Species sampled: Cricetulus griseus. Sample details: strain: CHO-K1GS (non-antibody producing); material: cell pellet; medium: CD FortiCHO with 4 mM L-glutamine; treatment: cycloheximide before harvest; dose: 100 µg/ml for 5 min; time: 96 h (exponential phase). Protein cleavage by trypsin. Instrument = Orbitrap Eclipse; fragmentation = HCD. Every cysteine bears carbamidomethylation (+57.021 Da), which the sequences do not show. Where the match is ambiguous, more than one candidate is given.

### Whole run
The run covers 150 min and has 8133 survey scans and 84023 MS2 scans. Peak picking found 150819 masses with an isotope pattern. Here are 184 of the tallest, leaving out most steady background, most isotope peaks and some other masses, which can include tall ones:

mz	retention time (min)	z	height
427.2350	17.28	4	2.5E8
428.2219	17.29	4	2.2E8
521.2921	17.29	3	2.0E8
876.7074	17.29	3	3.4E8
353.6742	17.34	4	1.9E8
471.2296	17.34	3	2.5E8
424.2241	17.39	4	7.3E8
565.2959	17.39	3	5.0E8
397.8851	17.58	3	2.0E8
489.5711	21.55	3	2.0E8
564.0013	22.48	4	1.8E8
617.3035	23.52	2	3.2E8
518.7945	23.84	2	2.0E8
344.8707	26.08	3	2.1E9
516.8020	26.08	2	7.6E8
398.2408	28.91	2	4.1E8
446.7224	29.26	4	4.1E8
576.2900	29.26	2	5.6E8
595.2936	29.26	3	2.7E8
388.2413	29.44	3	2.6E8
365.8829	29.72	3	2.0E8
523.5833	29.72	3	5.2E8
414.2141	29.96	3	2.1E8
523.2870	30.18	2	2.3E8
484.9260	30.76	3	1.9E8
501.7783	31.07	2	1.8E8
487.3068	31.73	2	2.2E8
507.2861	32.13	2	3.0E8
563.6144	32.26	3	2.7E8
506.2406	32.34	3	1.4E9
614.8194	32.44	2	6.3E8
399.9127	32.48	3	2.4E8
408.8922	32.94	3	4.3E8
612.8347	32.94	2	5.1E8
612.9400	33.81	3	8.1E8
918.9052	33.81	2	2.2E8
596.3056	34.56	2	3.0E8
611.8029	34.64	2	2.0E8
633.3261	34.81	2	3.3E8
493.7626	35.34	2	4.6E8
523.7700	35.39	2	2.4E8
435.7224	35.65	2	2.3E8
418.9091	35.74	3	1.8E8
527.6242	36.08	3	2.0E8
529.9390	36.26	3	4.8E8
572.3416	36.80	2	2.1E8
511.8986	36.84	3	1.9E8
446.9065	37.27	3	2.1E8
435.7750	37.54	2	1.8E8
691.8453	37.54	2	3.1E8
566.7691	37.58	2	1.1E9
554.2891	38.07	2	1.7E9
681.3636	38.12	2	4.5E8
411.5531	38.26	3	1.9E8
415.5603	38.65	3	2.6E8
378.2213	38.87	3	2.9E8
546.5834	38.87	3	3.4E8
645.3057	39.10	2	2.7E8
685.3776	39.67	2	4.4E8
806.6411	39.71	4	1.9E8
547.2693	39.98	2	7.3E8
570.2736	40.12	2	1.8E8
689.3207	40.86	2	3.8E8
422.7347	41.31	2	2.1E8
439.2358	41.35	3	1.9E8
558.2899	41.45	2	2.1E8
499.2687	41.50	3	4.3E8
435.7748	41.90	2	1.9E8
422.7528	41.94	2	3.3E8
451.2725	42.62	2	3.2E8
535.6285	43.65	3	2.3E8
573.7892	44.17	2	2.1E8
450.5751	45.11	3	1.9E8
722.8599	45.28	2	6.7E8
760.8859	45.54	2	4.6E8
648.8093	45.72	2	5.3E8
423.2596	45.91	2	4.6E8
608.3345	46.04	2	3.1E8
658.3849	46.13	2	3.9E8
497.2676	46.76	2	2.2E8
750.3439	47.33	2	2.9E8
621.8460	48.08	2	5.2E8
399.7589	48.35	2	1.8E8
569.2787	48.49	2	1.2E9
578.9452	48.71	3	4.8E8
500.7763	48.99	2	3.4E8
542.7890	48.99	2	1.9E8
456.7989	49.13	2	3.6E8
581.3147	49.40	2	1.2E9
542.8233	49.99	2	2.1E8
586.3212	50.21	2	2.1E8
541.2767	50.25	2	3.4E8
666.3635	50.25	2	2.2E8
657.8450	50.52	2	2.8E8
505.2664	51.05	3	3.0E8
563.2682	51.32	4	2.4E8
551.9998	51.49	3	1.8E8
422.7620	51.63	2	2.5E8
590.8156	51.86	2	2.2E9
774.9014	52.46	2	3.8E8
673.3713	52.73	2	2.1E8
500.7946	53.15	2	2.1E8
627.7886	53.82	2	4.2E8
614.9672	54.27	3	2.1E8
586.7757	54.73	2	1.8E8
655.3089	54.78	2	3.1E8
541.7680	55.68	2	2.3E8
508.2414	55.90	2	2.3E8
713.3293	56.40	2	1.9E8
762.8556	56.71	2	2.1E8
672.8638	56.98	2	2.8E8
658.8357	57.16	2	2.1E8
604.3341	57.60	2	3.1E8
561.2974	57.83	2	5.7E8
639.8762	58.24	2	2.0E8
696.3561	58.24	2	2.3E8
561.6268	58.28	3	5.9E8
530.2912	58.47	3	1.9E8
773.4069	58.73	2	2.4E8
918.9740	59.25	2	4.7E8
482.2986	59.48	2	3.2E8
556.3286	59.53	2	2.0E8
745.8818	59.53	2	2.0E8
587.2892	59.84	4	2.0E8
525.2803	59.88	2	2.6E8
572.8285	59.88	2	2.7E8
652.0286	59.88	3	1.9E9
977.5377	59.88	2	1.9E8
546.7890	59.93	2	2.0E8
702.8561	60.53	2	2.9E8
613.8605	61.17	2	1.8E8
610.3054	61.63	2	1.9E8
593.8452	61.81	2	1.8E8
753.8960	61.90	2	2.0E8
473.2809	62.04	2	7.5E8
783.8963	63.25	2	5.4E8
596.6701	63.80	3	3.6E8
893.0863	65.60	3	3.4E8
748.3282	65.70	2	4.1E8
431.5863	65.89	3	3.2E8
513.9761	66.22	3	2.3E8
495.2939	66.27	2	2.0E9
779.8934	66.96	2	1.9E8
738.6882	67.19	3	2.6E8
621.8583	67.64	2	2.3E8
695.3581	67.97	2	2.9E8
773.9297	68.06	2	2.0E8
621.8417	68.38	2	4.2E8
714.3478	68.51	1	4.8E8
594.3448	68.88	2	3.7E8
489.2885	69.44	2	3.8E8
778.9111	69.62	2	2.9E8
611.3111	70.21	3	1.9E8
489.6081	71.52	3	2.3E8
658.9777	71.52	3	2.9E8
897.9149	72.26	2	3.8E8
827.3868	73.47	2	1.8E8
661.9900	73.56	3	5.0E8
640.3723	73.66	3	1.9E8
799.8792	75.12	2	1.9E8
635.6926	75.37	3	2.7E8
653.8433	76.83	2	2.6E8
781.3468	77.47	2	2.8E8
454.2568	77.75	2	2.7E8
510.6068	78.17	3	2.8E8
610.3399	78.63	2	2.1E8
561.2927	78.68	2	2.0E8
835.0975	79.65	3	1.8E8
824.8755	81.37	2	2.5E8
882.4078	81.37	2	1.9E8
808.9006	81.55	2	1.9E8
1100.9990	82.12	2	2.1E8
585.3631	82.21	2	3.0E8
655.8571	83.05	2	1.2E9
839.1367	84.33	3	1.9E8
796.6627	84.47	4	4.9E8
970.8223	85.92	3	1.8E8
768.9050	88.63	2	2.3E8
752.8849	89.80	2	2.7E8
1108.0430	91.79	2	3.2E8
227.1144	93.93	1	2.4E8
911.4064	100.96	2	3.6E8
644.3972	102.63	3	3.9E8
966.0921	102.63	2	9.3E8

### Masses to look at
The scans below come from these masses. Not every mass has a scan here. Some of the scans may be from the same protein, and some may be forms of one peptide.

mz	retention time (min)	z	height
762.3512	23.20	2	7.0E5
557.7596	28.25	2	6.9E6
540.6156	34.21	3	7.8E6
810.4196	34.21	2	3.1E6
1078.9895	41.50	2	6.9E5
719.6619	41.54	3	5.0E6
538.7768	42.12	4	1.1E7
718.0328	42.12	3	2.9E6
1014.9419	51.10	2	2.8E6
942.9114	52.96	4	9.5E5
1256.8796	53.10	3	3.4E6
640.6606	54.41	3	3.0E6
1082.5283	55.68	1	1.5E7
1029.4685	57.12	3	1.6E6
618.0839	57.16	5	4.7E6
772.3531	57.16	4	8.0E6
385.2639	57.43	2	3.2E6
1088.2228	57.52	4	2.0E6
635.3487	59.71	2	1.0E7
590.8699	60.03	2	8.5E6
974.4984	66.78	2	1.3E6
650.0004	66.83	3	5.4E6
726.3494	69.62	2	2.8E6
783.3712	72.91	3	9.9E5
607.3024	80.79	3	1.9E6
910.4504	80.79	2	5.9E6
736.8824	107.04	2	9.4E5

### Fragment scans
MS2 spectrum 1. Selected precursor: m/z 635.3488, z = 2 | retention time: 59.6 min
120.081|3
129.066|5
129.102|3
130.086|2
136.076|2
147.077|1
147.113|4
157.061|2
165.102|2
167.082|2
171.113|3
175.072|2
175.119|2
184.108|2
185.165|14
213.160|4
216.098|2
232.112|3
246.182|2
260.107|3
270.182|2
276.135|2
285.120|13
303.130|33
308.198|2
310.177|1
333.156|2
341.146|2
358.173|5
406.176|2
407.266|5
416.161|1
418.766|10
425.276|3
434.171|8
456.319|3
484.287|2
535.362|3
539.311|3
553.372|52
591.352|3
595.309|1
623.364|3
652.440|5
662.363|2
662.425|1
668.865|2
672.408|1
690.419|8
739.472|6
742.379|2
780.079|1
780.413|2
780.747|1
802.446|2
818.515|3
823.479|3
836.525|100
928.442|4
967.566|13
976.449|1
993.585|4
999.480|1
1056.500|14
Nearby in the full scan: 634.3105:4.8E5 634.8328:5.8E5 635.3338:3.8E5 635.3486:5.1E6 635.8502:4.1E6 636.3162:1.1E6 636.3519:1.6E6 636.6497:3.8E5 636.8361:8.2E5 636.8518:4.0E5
Proposed peptide: SSQMPSVPPLVK
Confidence in the match: confident
Peak identities:
mz,ion
129.10,y1-H2O
130.09,y1-NH3
147.08,a2
147.11,y1
157.06,b2-H2O
175.07,b2
185.17,LV-CO internal
213.16,LV internal
216.10,SQ internal
232.11,QM-CO internal
246.18,y2
260.11,QM internal
285.12,b3-H2O
303.13,b3
308.20,PPL internal
406.18,a4
407.27,VPPL internal
416.16,b4-H2O
418.77,y8²⁺
434.17,b4
456.32,y4
484.29,y9²⁺
539.31,y10-H2O²⁺
553.37,y5
591.35,PSVPPL internal
652.44,y6
739.47,y7
818.52,y8-H2O
836.53,y8
967.57,y9

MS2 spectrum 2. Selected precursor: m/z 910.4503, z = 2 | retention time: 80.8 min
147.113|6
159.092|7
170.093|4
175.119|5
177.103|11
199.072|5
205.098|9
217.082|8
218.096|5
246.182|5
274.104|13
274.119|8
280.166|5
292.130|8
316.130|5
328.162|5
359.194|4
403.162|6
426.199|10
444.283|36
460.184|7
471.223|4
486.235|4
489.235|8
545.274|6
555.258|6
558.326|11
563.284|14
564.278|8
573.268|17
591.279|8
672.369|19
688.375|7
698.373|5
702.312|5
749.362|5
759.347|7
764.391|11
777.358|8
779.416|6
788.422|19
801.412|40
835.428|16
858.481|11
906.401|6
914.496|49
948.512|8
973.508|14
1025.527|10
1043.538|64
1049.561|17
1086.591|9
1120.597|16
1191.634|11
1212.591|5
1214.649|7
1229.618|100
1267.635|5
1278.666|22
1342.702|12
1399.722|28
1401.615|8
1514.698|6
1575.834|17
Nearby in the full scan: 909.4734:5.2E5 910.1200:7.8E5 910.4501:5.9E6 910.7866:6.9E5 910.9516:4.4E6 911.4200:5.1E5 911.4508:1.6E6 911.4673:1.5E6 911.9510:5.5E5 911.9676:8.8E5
Proposed peptide: GFSEGLWEIENNPTVK
Confidence in the match: confident
Peak identities:
mz,ion
147.11,y1
159.09,imm. W
177.10,a2
199.07,SE-H2O internal
205.10,b2
217.08,SE internal
246.18,y2
274.10,SEG internal
274.12,b3-H2O
292.13,b3
316.13,WE internal
403.16,b4-H2O
444.28,y4
460.18,b5-H2O
471.22,IENN internal
486.24,EGLW internal
558.33,y5
563.28,a6
573.27,b6-H2O
591.28,b6
672.37,y6
749.36,a7
759.35,b7-H2O
777.36,b7
801.41,y7
906.40,b8
914.50,y8
1025.53,y9-H2O
1043.54,y9
1212.59,y10-NH3
1229.62,y10
1342.70,y11
1399.72,y12

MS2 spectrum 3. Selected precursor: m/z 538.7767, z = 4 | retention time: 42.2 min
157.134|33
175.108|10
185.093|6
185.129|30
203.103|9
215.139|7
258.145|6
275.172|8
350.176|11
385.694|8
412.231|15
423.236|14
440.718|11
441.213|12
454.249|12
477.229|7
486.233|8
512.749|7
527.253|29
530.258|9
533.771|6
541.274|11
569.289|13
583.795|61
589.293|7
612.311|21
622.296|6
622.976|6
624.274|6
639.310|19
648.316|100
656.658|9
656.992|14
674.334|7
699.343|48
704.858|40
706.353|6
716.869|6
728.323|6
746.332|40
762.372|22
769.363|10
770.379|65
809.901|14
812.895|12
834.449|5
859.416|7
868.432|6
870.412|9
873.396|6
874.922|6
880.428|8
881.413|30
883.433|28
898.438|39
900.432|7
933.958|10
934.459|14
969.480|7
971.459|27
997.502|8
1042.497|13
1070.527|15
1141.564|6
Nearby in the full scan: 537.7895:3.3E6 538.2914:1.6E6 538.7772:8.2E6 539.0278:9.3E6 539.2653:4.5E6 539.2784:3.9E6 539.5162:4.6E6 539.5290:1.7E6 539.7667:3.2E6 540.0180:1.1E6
Proposed peptide: IATTFGEHLNAVQASAEHQK
Confidence in the match: confident
Peak identities:
mz,ion
157.13,a2
175.11,TT-CO internal
185.09,TT-H2O internal
185.13,b2
203.10,TT internal
258.15,y2-NH3
275.17,y2
350.18,y6²⁺
385.69,y7²⁺
412.23,y3
440.72,y8-H2O²⁺
441.21,y8-NH3²⁺
533.77,b10-H2O²⁺
541.27,y4
569.29,b11-H2O²⁺
589.29,y16³⁺
612.31,y5
622.98,y17³⁺
656.66,y18³⁺
656.99,y18³⁺ M+1
699.34,y6
716.87,y13²⁺
770.38,y7
809.90,y15²⁺
874.92,y16-NH3²⁺
880.43,y8-H2O
881.41,y8-NH3
883.43,y16²⁺
898.44,y8
933.96,y17²⁺
934.46,y17²⁺ M+1
997.50,y9
Another precursor seems to contribute: KGESQTDIEITREEDFTR [z=4] - y3 423.24, b5 530.26, b7 746.33, b8 859.42

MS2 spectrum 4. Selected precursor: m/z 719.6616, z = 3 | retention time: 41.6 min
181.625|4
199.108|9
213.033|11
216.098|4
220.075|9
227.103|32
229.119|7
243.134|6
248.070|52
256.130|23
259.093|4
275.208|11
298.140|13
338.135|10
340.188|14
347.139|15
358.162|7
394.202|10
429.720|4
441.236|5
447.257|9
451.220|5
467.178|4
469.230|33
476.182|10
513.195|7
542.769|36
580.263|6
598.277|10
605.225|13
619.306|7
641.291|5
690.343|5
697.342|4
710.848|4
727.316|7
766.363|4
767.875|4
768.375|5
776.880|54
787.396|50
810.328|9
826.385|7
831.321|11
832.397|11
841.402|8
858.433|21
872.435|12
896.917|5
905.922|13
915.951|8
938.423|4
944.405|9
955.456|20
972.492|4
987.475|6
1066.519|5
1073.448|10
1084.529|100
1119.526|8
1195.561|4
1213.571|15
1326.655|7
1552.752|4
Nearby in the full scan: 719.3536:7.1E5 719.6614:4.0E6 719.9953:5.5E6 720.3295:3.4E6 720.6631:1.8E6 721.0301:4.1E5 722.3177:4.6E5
Proposed peptide: SCVEEPELEPEAPAGDGDKK
Confidence in the match: confident
Peak identities:
mz,ion
199.11,EP-CO internal
220.08,a2
227.10,EP internal
229.12,VE internal
243.13,EL internal
248.07,b2
259.09,EE internal
275.21,y2
298.14,PEA internal
340.19,PEL internal
347.14,b3
358.16,VEE internal
394.20,y8²⁺
429.72,y9²⁺
447.26,y4
469.23,EPEL internal
476.18,b4
513.20,PAGDGD internal
542.77,y11²⁺
605.23,b5
619.31,y6
690.34,y7
767.88,y15-H2O²⁺
768.38,y15-H2O²⁺ M+1
776.88,y15²⁺
787.40,y8
831.32,b7
832.40,y16-H2O²⁺
841.40,y16²⁺
858.43,y9
896.92,y17-H2O²⁺
905.92,y17²⁺
944.41,b8
955.46,y18²⁺
987.48,y10
1066.52,y11-H2O
1073.45,b9
1084.53,y11
1195.56,y12-H2O
1213.57,y12
1326.66,y13
1552.75,y15

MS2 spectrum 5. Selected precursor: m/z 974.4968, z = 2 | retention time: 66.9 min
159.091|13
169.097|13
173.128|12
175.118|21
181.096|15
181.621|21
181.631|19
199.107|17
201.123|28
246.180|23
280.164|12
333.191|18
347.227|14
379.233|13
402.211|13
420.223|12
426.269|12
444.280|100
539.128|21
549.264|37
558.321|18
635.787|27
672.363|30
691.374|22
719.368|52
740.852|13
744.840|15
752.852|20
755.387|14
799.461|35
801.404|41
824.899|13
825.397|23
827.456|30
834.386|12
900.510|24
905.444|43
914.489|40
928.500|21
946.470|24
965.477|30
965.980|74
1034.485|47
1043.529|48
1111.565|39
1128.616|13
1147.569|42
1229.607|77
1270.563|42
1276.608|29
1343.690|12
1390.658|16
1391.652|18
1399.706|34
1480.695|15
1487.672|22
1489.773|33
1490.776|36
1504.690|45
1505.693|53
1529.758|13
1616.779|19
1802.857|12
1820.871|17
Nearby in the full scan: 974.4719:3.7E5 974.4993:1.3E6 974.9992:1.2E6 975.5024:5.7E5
Relative to scan 2, the neutral mass is about 128.09 Da heavier. Shared peaks include scan 2's y4, y5, y6, y7, y8, y9, y10 and y12. Moved by the same mass: that scan's b2 to 333.19 (b3 here), b3 to 420.22 (b4 here), b6 to 719.37 (b7 here), b7 to 905.44 (b8 here), b8 to 1034.49 (b9 here).
Proposed peptide: KGFSEGLWEIENNPTVK
Confidence in the match: confident
Peak identities:
mz,ion
159.09,imm. W
169.10,b2-NH3
173.13,TV-CO internal
181.10,PT-H2O internal
199.11,PT internal
201.12,TV internal
246.18,y2
333.19,b3
347.23,y3
402.21,b4-H2O
420.22,b4
426.27,y4-H2O
444.28,y4
549.26,b5
558.32,y5
672.36,y6
691.37,a7
719.37,b7
752.85,b13²⁺
801.40,y7
905.44,b8
914.49,y8
965.48,precursor-H2O²⁺
965.98,precursor-NH3²⁺
1034.49,b9
1043.53,y9
1147.57,b10
1229.61,y10
1276.61,b11
1390.66,b12
1391.65,b12 M+1
1399.71,y12
1487.67,b13-NH3
1504.69,b13
1505.69,b13 M+1
1802.86,y16-NH3

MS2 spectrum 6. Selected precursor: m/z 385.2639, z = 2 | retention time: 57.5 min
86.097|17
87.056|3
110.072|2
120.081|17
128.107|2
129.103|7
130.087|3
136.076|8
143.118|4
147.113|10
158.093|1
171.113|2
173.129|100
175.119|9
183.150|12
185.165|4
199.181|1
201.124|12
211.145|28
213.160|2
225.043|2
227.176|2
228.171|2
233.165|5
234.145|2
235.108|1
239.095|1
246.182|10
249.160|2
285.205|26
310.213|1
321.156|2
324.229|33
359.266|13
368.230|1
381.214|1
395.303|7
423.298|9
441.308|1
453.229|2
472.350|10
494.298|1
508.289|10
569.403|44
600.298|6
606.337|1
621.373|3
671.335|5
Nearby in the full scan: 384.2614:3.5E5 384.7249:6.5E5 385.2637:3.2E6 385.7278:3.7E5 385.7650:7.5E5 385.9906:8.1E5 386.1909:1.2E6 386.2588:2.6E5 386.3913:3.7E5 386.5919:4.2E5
Proposed peptide: SLPLLVK
Confidence in the match: fairly confident
Peak identities:
mz,ion
86.10,imm. L/I
129.10,y1-H2O
130.09,y1-NH3
147.11,y1
173.13,a2
183.15,LP-CO internal
185.17,LV-CO internal
199.18,LL-CO internal
201.12,b2
211.15,LP internal
213.16,LV internal
227.18,LL internal
228.17,y2-H2O
246.18,y2
285.21,y5²⁺
324.23,LPL internal
359.27,y3
423.30,PLLV internal
472.35,y4
569.40,y5

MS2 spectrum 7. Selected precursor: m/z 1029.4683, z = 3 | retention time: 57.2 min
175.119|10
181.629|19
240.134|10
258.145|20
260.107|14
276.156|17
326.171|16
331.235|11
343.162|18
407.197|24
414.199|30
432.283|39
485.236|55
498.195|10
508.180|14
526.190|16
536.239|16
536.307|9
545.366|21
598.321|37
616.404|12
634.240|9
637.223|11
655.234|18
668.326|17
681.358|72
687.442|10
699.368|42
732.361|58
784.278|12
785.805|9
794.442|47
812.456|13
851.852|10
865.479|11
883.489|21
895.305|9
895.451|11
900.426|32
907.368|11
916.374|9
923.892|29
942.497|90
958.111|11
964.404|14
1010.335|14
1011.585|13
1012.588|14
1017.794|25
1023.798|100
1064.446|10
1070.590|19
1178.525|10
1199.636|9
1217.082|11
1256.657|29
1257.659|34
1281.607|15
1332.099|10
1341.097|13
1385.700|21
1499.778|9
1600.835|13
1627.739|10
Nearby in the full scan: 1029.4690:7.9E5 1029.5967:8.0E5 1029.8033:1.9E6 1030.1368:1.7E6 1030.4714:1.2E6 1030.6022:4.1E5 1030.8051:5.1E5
Proposed peptide: ESGDHEEEDKEMATLEGEKPLPVEMEK
Confidence in the match: fairly confident
Peak identities:
mz,ion
258.15,y2-H2O
260.11,y4-NH3²⁺
276.16,y2
326.17,PVE internal
407.20,y3
498.20,a5
508.18,b5-H2O
526.19,b5
536.24,y4
536.31,PLPVE internal
634.24,b11-H2O²⁺
637.22,b6-H2O
655.23,b6
732.36,y6
784.28,b7
785.81,b14-H2O²⁺
895.31,b8-H2O
942.50,y8
1010.34,b9-H2O
1023.80,precursor-NH3³⁺
1064.45,b19-NH3²⁺
1070.59,y9
1199.64,y10
1256.66,y11
1257.66,y11 M+1
1332.10,b24-NH3²⁺
1385.70,y12

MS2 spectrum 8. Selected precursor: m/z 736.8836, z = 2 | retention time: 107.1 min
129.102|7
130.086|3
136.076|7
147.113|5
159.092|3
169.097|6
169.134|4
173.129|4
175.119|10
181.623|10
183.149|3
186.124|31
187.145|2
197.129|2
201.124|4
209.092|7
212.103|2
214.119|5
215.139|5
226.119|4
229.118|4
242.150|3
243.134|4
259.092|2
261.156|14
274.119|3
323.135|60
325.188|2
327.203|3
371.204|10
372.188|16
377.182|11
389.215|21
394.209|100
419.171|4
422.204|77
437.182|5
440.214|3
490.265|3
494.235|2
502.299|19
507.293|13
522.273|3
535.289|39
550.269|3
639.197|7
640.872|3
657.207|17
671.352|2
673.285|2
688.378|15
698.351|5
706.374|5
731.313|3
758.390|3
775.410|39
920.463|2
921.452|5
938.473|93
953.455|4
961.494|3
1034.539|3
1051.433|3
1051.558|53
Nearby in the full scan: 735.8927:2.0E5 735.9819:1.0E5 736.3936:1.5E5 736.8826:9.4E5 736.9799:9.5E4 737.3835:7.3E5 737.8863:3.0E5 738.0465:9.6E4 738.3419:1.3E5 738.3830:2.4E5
Proposed peptide: (-17.03)-QPNVIYSWIQNK
Confidence in the match: confident
Peak identities:
mz,ion
129.10,y1-H2O
130.09,y1-NH3
136.08,imm. Y
147.11,y1
159.09,imm. W
186.12,NV-CO internal
209.09,b2
212.10,PN internal
214.12,NV internal
242.15,IQ internal
261.16,y2
274.12,SW internal
323.14,b3
327.20,NVI internal
371.20,y3-H2O
372.19,y3-NH3
389.22,y3
394.21,a4
419.17,YSW-H2O internal
422.20,b4
437.18,YSW internal
490.27,NVIY internal
502.30,y4
507.29,a5
535.29,b5
550.27,IYSW internal
671.35,y5-NH3
688.38,y5
698.35,b6
758.39,y6-NH3
775.41,y6
920.46,y7-H2O
921.45,y7-NH3
938.47,y7
953.46,b8-H2O
1034.54,y8-NH3
1051.56,y8

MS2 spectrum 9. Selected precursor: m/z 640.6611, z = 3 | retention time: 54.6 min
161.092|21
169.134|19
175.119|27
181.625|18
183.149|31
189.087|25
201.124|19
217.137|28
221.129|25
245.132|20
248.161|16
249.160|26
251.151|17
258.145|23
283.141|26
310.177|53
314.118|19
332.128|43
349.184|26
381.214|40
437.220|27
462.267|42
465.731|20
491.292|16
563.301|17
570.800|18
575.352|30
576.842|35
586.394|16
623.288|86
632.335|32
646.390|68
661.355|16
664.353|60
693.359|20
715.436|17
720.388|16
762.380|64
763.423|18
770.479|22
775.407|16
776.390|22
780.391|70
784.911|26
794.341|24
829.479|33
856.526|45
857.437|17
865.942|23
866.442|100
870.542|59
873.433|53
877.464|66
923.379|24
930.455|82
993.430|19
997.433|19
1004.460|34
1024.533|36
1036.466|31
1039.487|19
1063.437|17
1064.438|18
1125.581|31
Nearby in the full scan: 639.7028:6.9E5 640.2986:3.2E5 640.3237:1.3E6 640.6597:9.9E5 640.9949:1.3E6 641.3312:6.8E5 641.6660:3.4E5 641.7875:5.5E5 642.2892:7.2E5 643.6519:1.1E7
Proposed peptide: HLVEVDSPIGPDTQVGEK
Confidence in the match: fairly confident
Peak identities:
mz,ion
251.15,b2
258.15,y2-H2O
437.22,y8²⁺
465.73,y9²⁺
570.80,y11²⁺
661.36,y6
693.36,b6
762.38,b7-H2O
780.39,b7
873.43,y8
930.46,y9

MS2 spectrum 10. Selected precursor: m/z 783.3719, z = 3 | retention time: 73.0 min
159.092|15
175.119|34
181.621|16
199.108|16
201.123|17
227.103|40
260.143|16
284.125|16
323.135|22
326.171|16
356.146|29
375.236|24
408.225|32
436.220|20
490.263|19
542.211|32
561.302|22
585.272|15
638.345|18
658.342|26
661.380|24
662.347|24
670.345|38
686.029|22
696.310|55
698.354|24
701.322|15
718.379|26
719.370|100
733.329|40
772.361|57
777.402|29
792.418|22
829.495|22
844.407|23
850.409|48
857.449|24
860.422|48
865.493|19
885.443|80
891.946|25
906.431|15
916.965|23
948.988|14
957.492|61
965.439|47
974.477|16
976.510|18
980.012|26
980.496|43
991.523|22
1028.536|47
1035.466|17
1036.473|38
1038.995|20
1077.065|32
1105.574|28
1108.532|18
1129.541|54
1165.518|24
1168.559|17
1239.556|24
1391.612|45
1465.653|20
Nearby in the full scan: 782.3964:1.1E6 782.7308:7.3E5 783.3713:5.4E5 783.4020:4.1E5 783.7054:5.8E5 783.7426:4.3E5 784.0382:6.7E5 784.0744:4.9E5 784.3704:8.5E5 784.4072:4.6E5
Proposed peptide: MKPDIVCIPEEADMGTADSLR
Confidence in the match: confident
Peak identities:
mz,ion
175.12,y1
260.14,b2
326.17,PDI internal
356.15,PEE internal
375.24,y3
490.26,y4
542.21,PEEAD internal
561.30,y5
585.27,PDIVC internal
662.35,y6
696.31,y13²⁺
698.35,PDIVCI internal
719.37,y7
844.41,b7
850.41,y8
957.49,b8
965.44,y9
1036.47,y10
1165.52,y11
1391.61,y13

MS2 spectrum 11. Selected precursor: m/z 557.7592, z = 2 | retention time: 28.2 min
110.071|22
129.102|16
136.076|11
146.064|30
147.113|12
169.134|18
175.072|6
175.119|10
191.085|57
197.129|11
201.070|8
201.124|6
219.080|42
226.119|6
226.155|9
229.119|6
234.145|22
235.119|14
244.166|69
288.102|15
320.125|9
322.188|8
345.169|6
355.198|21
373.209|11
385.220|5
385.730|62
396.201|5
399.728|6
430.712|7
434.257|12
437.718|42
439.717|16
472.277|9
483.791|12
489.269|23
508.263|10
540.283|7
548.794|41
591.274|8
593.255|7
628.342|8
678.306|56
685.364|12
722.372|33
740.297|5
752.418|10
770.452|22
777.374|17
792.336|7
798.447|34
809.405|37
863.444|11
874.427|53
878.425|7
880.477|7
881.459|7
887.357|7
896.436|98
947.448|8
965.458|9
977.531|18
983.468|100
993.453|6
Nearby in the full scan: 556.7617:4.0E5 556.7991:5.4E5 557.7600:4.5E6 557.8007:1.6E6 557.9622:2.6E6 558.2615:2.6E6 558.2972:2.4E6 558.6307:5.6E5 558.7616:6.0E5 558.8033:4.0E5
Proposed peptide: MSSSYSVEPK
Confidence in the match: confident
Peak identities:
mz,ion
129.10,y1-H2O
136.08,imm. Y
147.11,y1
175.07,SS internal
191.09,a2
201.07,b2-H2O
201.12,VE-CO internal
219.08,b2
226.16,y2-H2O
229.12,VE internal
244.17,y2
288.10,b3-H2O
355.20,y3-H2O
373.21,y3
396.20,y7-H2O²⁺
439.72,y8-H2O²⁺
472.28,y4
722.37,y6
809.41,y7
878.43,y8-H2O
896.44,y8
965.46,y9-H2O
983.47,y9
Another precursor seems to contribute: RLDKDGIPVSSEAER [z=3] - y1 175.12, b3 385.22, y5 591.27, b5 628.34, y6 678.31, b6 685.36, y7 777.37, b7 798.45, y8 874.43

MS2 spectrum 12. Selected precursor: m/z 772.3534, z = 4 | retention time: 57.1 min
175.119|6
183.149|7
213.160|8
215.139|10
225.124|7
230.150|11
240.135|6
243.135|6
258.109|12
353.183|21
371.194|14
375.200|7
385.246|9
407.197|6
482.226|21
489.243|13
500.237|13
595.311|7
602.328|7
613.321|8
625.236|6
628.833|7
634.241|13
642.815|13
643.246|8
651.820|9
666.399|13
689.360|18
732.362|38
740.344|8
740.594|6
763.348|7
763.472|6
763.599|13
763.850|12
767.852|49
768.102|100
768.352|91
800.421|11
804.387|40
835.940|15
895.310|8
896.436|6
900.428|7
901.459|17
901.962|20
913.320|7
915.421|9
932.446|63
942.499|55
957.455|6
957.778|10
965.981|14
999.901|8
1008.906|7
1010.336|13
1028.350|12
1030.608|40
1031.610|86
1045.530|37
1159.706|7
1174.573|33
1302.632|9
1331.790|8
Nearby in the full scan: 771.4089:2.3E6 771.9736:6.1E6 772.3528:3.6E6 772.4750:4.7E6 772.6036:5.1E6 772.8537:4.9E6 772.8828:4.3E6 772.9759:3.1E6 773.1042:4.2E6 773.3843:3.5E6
Same neutral mass as scan 7, in a different charge state and at about the same time. Recurring here: scan 7's y3, y6 and y8.
Proposed peptide: ESGDHEEEDKEMATLEGEKPLPVEMEK
Confidence in the match: fairly confident
Peak identities:
mz,ion
407.20,y3
628.83,y11²⁺
634.24,b11-H2O²⁺
643.25,b11²⁺
732.36,y6
767.85,precursor-H2O⁴⁺
768.10,precursor-NH3⁴⁺
768.35,precursor-NH3⁴⁺ M+1
800.42,y14²⁺
835.94,y15²⁺
895.31,b8-H2O
901.46,y16²⁺
901.96,y16²⁺ M+1
913.32,b8
942.50,y8
965.98,y17²⁺
999.90,b18-H2O²⁺
1008.91,b18²⁺
1010.34,b9-H2O
1028.35,b9
Another precursor seems to contribute: ELQELQDSLNAER [z=2] - y1 175.12, b2 243.14, b3 371.19, y3 375.20, y4 489.24, b4 500.24, y5 602.33, b5 613.32, y6 689.36, y7 804.39, y8 932.45, y9 1045.53, y10 1174.57, y11 1302.63

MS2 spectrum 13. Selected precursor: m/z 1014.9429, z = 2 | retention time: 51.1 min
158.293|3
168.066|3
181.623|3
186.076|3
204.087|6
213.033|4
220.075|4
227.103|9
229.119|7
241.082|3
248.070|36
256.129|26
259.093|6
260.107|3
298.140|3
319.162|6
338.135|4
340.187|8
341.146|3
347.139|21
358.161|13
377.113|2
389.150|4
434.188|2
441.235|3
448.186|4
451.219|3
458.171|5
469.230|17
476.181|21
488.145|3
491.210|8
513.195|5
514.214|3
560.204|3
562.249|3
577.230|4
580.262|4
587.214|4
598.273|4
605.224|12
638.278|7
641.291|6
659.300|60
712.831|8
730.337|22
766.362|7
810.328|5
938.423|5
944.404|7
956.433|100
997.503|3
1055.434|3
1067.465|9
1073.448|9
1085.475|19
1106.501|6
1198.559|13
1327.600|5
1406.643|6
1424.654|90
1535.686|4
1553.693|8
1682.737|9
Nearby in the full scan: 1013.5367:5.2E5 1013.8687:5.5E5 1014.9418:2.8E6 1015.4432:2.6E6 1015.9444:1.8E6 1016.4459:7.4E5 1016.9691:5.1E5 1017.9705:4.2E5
Compared with scan 4, this peptide measures about 128.09 Da lighter. Recurring here: scan 4's b2, b3, b4, b5, b8 and b9. Shifted by that mass: that scan's y4 to 319.16 (y3 here), y6 to 491.21 (y5 here), y7 to 562.25 (y6 here), y8 to 659.30 (y7 here), y9 to 730.34 (y8 here).
Proposed peptide: SCVEEPELEPEAPAGDGDK
Confidence in the match: confident
Peak identities:
mz,ion
220.08,a2
227.10,EP internal
229.12,VE internal
241.08,EE-H2O internal
248.07,b2
259.09,EE internal
260.11,CV internal
298.14,PEA internal
319.16,y3
340.19,PEL internal
341.15,PAGD internal
347.14,b3
358.16,VEE internal
389.15,CVE internal
434.19,y4
448.19,a4
458.17,b4-H2O
469.23,EPEL internal
476.18,b4
491.21,y5
513.20,PAGDGD internal
562.25,y6
577.23,a5
587.21,b5-H2O
605.22,b5
641.29,y7-H2O
659.30,y7
712.83,y14²⁺
730.34,y8
938.42,y10-H2O
944.40,b8
956.43,y10
1055.43,b9-H2O
1067.47,y11-H2O
1073.45,b9
1085.48,y11
1198.56,y12
1327.60,y13
1406.64,y14-H2O
1424.65,y14
1535.69,y15-H2O
1553.69,y15
1682.74,y16

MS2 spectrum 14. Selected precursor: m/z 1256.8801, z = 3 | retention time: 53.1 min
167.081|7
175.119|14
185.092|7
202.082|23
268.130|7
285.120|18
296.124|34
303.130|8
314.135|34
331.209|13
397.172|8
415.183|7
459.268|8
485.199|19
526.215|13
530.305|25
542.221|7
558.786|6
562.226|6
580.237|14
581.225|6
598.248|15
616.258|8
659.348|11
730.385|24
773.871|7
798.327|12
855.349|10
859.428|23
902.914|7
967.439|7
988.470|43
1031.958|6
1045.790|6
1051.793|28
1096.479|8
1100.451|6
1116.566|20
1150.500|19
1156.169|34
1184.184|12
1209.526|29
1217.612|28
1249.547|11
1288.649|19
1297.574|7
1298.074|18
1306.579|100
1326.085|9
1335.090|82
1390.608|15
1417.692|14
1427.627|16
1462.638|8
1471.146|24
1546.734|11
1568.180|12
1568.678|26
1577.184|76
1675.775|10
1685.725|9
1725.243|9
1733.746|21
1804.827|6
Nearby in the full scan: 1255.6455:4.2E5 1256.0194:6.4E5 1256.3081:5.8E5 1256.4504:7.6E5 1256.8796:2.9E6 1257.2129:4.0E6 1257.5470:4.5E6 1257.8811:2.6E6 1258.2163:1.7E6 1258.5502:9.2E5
Proposed peptide: NSTPSEPDSGQGPPPEEEEEEEEATKEEAEAQGVR
Confidence in the match: confident
Peak identities:
mz,ion
167.08,PS-H2O internal
175.12,y1
185.09,PS internal
202.08,b2
285.12,b3-H2O
296.12,PSE-H2O internal
303.13,b3
314.14,PSE internal
331.21,y3
415.18,TPSE internal
459.27,y4
485.20,PDSGQ internal
526.22,PSEPD internal
530.31,y5
542.22,PDSGQG internal
558.79,y10²⁺
598.25,b6-H2O
616.26,b6
659.35,y6
730.39,y7
773.87,y14²⁺
859.43,y8
902.91,y16²⁺
967.44,y17²⁺
988.47,y9
1031.96,y18²⁺
1096.48,y19²⁺
1100.45,b11
1116.57,y10
1156.17,y32³⁺
1209.53,y21²⁺
1217.61,y11
1249.55,y22-NH3²⁺
1288.65,y12
1297.57,y23-H2O²⁺
1298.07,y23-NH3²⁺
1306.58,y23²⁺
1326.09,y24-H2O²⁺
1335.09,y24²⁺
1390.61,y25-NH3²⁺
1417.69,y13
1427.63,y26²⁺
1462.64,y27-NH3²⁺
1471.15,y27²⁺
1546.73,y14
1568.18,y29-H2O²⁺
1568.68,y29-NH3²⁺
1577.18,y29²⁺
1675.78,y15
1725.24,y32-NH3²⁺
1733.75,y32²⁺
1804.83,y16

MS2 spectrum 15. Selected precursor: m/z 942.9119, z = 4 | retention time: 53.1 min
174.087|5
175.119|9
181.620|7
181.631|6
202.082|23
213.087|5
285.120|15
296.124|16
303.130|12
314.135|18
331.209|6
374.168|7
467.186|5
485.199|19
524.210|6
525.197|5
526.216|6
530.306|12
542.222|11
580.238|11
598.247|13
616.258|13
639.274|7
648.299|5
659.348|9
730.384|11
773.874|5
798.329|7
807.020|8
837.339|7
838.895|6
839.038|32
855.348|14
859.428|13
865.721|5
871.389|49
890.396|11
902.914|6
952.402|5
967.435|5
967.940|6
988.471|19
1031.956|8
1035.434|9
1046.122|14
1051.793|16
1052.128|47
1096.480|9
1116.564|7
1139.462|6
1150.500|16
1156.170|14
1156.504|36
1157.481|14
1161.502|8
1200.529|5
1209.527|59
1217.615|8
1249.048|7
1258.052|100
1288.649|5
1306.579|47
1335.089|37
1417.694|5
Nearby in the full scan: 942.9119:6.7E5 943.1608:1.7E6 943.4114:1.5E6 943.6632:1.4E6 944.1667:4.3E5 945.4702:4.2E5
Same neutral mass as scan 14, in a different charge state and at about the same time. Recurring here: that scan's y16²⁺, y17²⁺, y18²⁺, y19²⁺, y21²⁺, y23²⁺, y24²⁺ and y32³⁺.
Proposed peptide: NSTPSEPDSGQGPPPEEEEEEEEATKEEAEAQGVR
Confidence in the match: confident
Peak identities:
mz,ion
174.09,a2
175.12,y1
202.08,b2
213.09,PD internal
285.12,b3-H2O
296.12,PSE-H2O internal
303.13,b3
314.14,PSE internal
331.21,y3
485.20,PDSGQ internal
526.22,PSEPD internal
530.31,y5
542.22,PDSGQG internal
598.25,b6-H2O
616.26,b6
659.35,y6
730.38,y7
773.87,y14²⁺
839.04,y22³⁺
859.43,y8
871.39,y23³⁺
890.40,y24³⁺
902.91,y16²⁺
967.44,y17²⁺
967.94,y17²⁺ M+1
988.47,y9
1031.96,y18²⁺
1051.79,y29³⁺
1052.13,y29³⁺ M+1
1096.48,y19²⁺
1116.56,y10
1139.46,b12-H2O
1156.17,y32³⁺
1156.50,y32³⁺ M+1
1157.48,b12
1200.53,y21-H2O²⁺
1209.53,y21²⁺
1217.62,y11
1249.05,y22-H2O²⁺
1258.05,y22²⁺
1288.65,y12
1306.58,y23²⁺
1335.09,y24²⁺
1417.69,y13

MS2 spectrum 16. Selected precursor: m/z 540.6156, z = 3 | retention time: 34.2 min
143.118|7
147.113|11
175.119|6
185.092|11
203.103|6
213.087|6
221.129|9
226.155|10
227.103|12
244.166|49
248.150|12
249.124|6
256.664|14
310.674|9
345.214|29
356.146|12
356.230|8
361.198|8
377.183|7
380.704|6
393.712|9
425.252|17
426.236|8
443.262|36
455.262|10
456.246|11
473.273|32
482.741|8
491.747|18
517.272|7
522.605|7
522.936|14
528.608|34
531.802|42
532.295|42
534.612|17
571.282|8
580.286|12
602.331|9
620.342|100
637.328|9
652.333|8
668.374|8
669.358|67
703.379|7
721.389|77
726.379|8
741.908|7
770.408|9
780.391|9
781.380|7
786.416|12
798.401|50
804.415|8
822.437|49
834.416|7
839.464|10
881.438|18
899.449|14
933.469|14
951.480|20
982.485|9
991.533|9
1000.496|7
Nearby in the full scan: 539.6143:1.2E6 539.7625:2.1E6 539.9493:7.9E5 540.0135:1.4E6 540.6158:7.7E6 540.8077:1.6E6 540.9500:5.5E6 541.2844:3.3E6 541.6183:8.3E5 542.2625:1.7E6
Proposed peptide: KLNSPEETTFQTPK
Confidence in the match: confident
Peak identities:
mz,ion
147.11,y1
185.09,SP internal
203.10,TT internal
221.13,TF-CO internal
226.16,y2-H2O
227.10,PE internal
244.17,y2
249.12,TF internal
310.67,y5²⁺
345.21,y3
356.15,PEE internal
356.23,b3
361.20,y6²⁺
377.18,TFQ internal
425.25,b4-H2O
426.24,b4-NH3
443.26,b4
455.26,y4-H2O
456.25,y4-NH3
473.27,y4
491.75,b9-H2O²⁺
534.61,precursor-H2O³⁺
580.29,y10-H2O²⁺
602.33,y5-H2O
620.34,y5
652.33,b6-NH3
669.36,b6
703.38,y6-H2O
721.39,y6
770.41,a7
780.39,b7-H2O
781.38,b7-NH3
798.40,b7
822.44,y7
881.44,b8-H2O
899.45,b8
933.47,y8-H2O
951.48,y8
982.49,b9-H2O
1000.50,b9

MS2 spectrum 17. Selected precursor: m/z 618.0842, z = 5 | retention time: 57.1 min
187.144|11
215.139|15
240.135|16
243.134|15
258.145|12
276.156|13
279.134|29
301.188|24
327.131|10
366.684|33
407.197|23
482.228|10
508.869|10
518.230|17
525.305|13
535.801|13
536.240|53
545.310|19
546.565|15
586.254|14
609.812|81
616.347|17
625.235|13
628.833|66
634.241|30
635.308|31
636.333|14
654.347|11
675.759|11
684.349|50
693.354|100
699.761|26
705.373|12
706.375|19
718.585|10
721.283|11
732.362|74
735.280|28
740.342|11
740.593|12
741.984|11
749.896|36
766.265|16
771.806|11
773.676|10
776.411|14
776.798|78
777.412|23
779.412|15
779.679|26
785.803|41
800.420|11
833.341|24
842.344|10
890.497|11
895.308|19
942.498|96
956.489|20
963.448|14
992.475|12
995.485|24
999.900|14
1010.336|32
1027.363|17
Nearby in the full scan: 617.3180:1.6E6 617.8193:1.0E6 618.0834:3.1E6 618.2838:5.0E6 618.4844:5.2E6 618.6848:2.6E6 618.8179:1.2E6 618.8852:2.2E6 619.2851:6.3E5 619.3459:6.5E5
The same neutral mass as scan 12, at another charge and at about the same time. Shared peaks include that scan's y3, y6, y8, y11²⁺ and y14²⁺.
Proposed peptide: ESGDHEEEDKEMATLEGEKPLPVEMEK
Confidence in the match: fairly confident
Peak identities:
mz,ion
187.14,TL-CO internal
215.14,TL internal
243.13,LE internal
258.15,y2-H2O
276.16,y2
366.68,y6²⁺
407.20,y3
518.23,y4-H2O
535.80,y9²⁺
536.24,y4
586.25,PVEME internal
628.83,y11²⁺
634.24,b11-H2O²⁺
635.31,y5
684.35,y12-H2O²⁺
693.35,y12²⁺
699.76,b12-H2O²⁺
732.36,y6
735.28,b13-H2O²⁺
749.90,y13²⁺
766.27,b7-H2O
785.80,b14-H2O²⁺
800.42,y14²⁺
842.34,b15-H2O²⁺
895.31,b8-H2O
942.50,y8
999.90,b18-H2O²⁺
1010.34,b9-H2O
Another precursor seems to contribute: QLDTYAPFPGK [z=2] - y3 301.19, y5 545.31, y6 616.35, y7 779.41, y9 995.49

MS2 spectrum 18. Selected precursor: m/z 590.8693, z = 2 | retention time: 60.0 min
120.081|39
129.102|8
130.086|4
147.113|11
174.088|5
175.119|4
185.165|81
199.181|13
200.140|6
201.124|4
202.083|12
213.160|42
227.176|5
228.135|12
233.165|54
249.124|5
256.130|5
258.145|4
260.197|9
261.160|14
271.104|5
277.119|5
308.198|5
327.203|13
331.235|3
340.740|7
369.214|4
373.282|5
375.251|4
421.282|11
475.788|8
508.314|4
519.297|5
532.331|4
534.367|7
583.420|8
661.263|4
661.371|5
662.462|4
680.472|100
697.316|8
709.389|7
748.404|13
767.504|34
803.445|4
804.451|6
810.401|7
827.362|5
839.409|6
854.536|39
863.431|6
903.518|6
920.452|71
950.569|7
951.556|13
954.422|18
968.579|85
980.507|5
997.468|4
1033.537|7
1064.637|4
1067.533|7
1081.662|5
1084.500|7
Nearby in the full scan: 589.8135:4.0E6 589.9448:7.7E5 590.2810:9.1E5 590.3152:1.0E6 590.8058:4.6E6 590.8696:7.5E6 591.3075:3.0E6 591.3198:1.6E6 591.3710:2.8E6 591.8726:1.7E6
Proposed peptide: VLNSSPPLIIK
Confidence in the match: confident
Peak identities:
mz,ion
129.10,y1-H2O
130.09,y1-NH3
147.11,y1
174.09,NS-CO internal
185.17,a2
199.18,LI-CO internal
200.14,LN-CO internal
202.08,NS internal
213.16,b2
227.18,LI internal
228.14,LN internal
260.20,y2
308.20,PPL internal
327.20,b3
340.74,y6²⁺
373.28,y3
375.25,y7-H2O²⁺
421.28,PPLI internal
475.79,y9-H2O²⁺
532.33,y10-H2O²⁺
534.37,PPLII internal
583.42,y5
680.47,y6
767.50,y7
854.54,y8
950.57,y9-H2O
951.56,y9-NH3
968.58,y9
1064.64,y10-NH3
1081.66,y10
Another precursor seems to contribute: FLGDSAAGMAIK [z=2] - b2 261.16, y3 331.24, y5 519.30, y7 661.37, y8 748.40, y9 863.43, y10 920.45, y11 1033.54

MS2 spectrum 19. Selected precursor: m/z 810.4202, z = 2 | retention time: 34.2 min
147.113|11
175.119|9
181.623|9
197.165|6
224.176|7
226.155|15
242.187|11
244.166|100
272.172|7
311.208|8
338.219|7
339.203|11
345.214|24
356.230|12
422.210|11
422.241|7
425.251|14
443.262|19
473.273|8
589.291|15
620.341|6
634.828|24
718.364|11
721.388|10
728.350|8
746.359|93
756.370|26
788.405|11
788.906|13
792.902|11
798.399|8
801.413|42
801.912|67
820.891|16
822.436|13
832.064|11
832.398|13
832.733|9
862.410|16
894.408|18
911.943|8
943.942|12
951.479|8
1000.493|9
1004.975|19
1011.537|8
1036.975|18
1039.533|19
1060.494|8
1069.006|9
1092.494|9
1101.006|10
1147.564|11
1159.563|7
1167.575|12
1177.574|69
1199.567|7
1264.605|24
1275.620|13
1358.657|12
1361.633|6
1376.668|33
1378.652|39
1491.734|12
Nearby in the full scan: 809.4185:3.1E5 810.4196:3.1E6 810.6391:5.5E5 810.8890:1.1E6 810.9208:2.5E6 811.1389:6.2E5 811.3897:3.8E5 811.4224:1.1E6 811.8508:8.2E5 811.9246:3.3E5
Same neutral mass as scan 16, at another charge and at about the same time. Shared peaks include that scan's y1, y2, y3, y4, y5, y6, y7 and y8.
Proposed peptide: KLNSPEETTFQTPK
Confidence in the match: confident
Peak identities:
mz,ion
147.11,y1
224.18,b2-H2O
226.16,y2-H2O
242.19,b2
244.17,y2
338.22,b3-H2O
339.20,b3-NH3
345.21,y3
356.23,b3
425.25,b4-H2O
443.26,b4
473.27,y4
589.29,y10²⁺
620.34,y5
721.39,y6
798.40,b7
801.41,precursor-H2O²⁺
801.91,precursor-NH3²⁺
822.44,y7
951.48,y8
1000.49,b9
1147.56,b10
1159.56,y10-H2O
1177.57,y10
1264.61,y11
1275.62,b11
1358.66,b12-H2O
1361.63,y12-NH3
1376.67,b12
1378.65,y12
1491.73,y13

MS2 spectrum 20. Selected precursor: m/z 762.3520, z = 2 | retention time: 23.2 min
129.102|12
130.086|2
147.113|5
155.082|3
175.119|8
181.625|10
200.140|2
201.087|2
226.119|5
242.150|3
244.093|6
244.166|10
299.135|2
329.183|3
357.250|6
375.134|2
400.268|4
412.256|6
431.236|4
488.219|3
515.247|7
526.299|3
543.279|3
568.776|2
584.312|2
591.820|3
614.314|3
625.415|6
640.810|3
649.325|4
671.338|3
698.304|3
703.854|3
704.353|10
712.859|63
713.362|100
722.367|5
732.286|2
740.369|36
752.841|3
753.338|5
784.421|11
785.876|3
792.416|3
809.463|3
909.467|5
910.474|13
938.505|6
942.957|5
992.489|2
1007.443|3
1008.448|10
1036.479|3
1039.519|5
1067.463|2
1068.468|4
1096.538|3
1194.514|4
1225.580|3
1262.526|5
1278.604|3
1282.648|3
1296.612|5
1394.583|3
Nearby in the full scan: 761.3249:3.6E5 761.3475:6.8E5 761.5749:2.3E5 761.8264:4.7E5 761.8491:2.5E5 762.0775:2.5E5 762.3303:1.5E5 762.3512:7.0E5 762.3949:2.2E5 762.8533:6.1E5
Proposed peptide: AGDMLEDS(+79.97)PKRPK
Confidence in the match: confident
Peak identities:
mz,ion
129.10,y1-H2O
130.09,y1-NH3
147.11,y1
244.09,b3
244.17,y2
375.13,b4
400.27,y3
488.22,b5
526.30,y9-H3PO4²⁺
591.82,y10-H3PO4²⁺
625.42,y5
640.81,y10²⁺
713.36,precursor-H3PO4²⁺
732.29,b7
753.34,precursor-H2O²⁺
792.42,y6
809.46,y7-H3PO4
938.51,y8-H3PO4
1036.48,y8
1262.53,b11-H2O

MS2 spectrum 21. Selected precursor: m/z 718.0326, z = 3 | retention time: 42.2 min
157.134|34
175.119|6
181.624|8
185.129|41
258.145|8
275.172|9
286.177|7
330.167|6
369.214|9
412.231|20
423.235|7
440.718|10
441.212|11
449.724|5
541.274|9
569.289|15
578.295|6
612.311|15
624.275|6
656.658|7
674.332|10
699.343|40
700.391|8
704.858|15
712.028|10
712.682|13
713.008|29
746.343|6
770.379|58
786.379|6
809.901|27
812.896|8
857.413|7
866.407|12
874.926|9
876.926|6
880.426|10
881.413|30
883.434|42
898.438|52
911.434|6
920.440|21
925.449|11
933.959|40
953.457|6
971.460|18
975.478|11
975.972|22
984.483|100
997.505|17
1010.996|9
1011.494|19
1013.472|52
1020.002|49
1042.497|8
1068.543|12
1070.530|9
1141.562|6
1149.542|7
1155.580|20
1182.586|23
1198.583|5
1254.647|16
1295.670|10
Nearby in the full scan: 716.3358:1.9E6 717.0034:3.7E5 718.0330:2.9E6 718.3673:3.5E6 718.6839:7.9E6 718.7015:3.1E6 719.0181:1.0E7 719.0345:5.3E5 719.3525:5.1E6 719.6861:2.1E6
The same neutral mass as scan 3, at another charge and at about the same time. Shared peaks include that scan's y6, y7, y8, y9, y15²⁺, y16²⁺, y17²⁺ and y18³⁺.
Proposed peptide: IATTFGEHLNAVQASAEHQK
Confidence in the match: confident
Peak identities:
mz,ion
157.13,a2
185.13,b2
258.15,y2-NH3
275.17,y2
286.18,b3
369.21,b4-H2O
412.23,y3
440.72,y8-H2O²⁺
441.21,y8-NH3²⁺
449.72,y8²⁺
541.27,y4
569.29,b11-H2O²⁺
578.30,b11²⁺
612.31,y5
656.66,y18³⁺
699.34,y6
712.03,precursor-H2O³⁺
770.38,y7
809.90,y15²⁺
857.41,b8
874.93,y16-NH3²⁺
880.43,y8-H2O
881.41,y8-NH3
883.43,y16²⁺
898.44,y8
925.45,y17-NH3²⁺
933.96,y17²⁺
975.48,y18-H2O²⁺
975.97,y18-NH3²⁺
984.48,y18²⁺
997.51,y9
1011.00,y19-H2O²⁺
1011.49,y19-NH3²⁺
1020.00,y19²⁺
1068.54,y10
1155.58,b11
1182.59,y11
1254.65,b12
1295.67,y12

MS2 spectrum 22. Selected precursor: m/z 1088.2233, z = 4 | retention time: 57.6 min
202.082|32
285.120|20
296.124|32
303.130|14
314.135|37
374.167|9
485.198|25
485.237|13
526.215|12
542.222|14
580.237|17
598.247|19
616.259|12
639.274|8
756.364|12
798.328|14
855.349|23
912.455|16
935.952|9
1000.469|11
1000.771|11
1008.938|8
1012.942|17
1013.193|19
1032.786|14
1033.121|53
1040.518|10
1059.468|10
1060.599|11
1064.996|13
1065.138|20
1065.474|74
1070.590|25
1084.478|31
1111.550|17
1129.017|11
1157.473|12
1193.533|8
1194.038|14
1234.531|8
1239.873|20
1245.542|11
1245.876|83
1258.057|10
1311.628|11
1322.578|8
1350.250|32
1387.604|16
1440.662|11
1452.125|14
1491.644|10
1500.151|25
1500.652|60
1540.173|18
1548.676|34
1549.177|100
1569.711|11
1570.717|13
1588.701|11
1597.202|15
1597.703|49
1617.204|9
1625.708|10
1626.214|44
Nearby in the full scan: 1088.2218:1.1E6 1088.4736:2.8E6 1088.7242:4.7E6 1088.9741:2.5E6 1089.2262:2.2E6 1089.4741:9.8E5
Compared with scan 15, the neutral mass is about 581.25 Da heavier. The peaks in common include that scan's b2, b3, b6 and b12. Moved by the same mass: scan 15's y1 to 756.36 (y6 here), y3 to 912.46 (y8 here), y5 to 1111.55 (y10 here), y7 to 1311.63 (y12 here), y8 to 1440.66 (y13 here).
Proposed peptide: NSTPSEPDSGQGPPPEEEEEEEEATKEEAEAQGVRDHESL
Confidence in the match: fairly confident
Peak identities:
mz,ion
202.08,b2
285.12,b3-H2O
296.12,PSE-H2O internal
303.13,b3
314.14,PSE internal
485.20,PDSGQ internal
485.24,y4
526.22,PSEPD internal
542.22,PDSGQG internal
598.25,b6-H2O
616.26,b6
756.36,y6
912.46,y8
1032.79,y27³⁺
1040.52,y9
1065.14,y28³⁺
1111.55,y10
1129.02,y20²⁺
1157.47,b12
1193.53,y21²⁺
1194.04,y21²⁺ M+1
1245.54,y34³⁺
1258.06,y22²⁺
1311.63,y12
1322.58,y23²⁺
1440.66,y13
1491.64,y26-NH3²⁺
1500.15,y26²⁺
1500.65,y26²⁺ M+1
1540.17,y27-NH3²⁺
1548.68,y27²⁺
1549.18,y27²⁺ M+1
1569.71,y14
1570.72,y14 M+1
1588.70,y28-NH3²⁺
1597.20,y28²⁺
1597.70,y28²⁺ M+1
1617.20,y29-NH3²⁺
1625.71,y29²⁺

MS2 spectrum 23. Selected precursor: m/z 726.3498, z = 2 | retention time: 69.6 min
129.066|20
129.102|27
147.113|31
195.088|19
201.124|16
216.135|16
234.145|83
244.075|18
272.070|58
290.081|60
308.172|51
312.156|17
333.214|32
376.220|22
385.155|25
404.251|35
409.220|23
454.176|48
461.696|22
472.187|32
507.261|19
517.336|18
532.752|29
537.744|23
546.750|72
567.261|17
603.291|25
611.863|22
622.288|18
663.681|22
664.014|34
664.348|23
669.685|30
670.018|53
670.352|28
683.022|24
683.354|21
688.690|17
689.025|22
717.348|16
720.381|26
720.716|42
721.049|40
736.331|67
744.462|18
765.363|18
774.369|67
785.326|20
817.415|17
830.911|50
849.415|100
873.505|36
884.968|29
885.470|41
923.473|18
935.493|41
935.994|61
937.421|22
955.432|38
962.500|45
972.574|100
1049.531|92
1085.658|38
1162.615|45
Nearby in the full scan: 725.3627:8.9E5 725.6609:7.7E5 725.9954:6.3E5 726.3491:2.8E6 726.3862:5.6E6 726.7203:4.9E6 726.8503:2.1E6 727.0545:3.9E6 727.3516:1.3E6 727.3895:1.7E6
Proposed peptide: ECLSLLNDMTQK
Confidence in the match: confident
Peak identities:
mz,ion
129.10,y1-H2O
147.11,y1
272.07,b2-H2O
290.08,b2
376.22,y3
385.16,b3-H2O
472.19,b4-H2O
507.26,y4
622.29,y5
717.35,precursor-H2O²⁺
736.33,y6
849.42,y7
962.50,y8
1049.53,y9
1162.62,y10
Another precursor seems to contribute: IGHTGMETQHIVENILAVSK [z=3] - y2 234.15, b3 308.17, y3 333.21, y4 404.25, b4 409.22, y5 517.34, y7 744.46, y8 873.51, b9 955.43, y9 972.57, y10 1085.66

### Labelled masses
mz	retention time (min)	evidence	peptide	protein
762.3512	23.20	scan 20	AGDMLEDS(+79.97)PKRPK	Hdgf
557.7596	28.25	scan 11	MSSSYSVEPK	Ndc1
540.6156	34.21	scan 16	KLNSPEETTFQTPK	Ndc1
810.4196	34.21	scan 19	KLNSPEETTFQTPK	Ndc1
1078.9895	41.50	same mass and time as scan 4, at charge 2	SCVEEPELEPEAPAGDGDKK	Hdgf
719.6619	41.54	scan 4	SCVEEPELEPEAPAGDGDKK	Hdgf
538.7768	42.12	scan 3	IATTFGEHLNAVQASAEHQK	Ndc1
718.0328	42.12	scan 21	IATTFGEHLNAVQASAEHQK	Ndc1
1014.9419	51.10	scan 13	SCVEEPELEPEAPAGDGDK	Hdgf
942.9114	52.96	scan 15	NSTPSEPDSGQGPPPEEEEEEEEATKEEAEAQGVR	Hdgf
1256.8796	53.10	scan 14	NSTPSEPDSGQGPPPEEEEEEEEATKEEAEAQGVR	Hdgf
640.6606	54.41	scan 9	HLVEVDSPIGPDTQVGEK	E3 ubiquitin-protein ligase HECTD3 (G3GYR1)
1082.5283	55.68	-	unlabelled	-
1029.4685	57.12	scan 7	ESGDHEEEDKEMATLEGEKPLPVEMEK	Hdgf
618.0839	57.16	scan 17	ESGDHEEEDKEMATLEGEKPLPVEMEK	Hdgf
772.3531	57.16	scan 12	ESGDHEEEDKEMATLEGEKPLPVEMEK	Hdgf
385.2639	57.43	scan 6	SLPLLVK	Ndc1
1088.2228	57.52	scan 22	NSTPSEPDSGQGPPPEEEEEEEEATKEEAEAQGVRDHESL	Hdgf
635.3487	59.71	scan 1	SSQMPSVPPLVK	Ndc1
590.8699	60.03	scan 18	VLNSSPPLIIK	Ndc1
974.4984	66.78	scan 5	KGFSEGLWEIENNPTVK	Hdgf
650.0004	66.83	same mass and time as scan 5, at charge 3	KGFSEGLWEIENNPTVK	Hdgf
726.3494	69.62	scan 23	ECLSLLNDMTQK	Ndc1
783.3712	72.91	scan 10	MKPDIVCIPEEADMGTADSLR	E3 ubiquitin-protein ligase HECTD3 (G3GYR1)
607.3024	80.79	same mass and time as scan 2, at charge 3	GFSEGLWEIENNPTVK	Hdgf
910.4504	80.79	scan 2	GFSEGLWEIENNPTVK	Hdgf
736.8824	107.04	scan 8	(-17.03)-QPNVIYSWIQNK	Ndc1

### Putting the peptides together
- Scans 1, 3, 6, 8, 11, 16, 18, 19, 21 and 23: 8 peptides of Nucleoporin NDC1 (Ndc1, A0A8C2N207). These scans cover residues 311-317, 421-431, 471-482, 496-531, 615-626 and 746-765 of its 775 residues.
- Scans 2, 4, 5, 7, 12, 13, 14, 15, 17, 20 and 22: 8 peptides of Heparin binding growth factor (Hdgf, A0A8C2LZG3). These scans cover residues 80-96, 107-126 and 158-237 of its 237 residues.
- Scans 9 and 10: 2 peptides of E3 ubiquitin-protein ligase HECTD3 (I79_002967, G3GYR1). These scans cover residues 819-839 and 1098-1115 of its 1200 residues.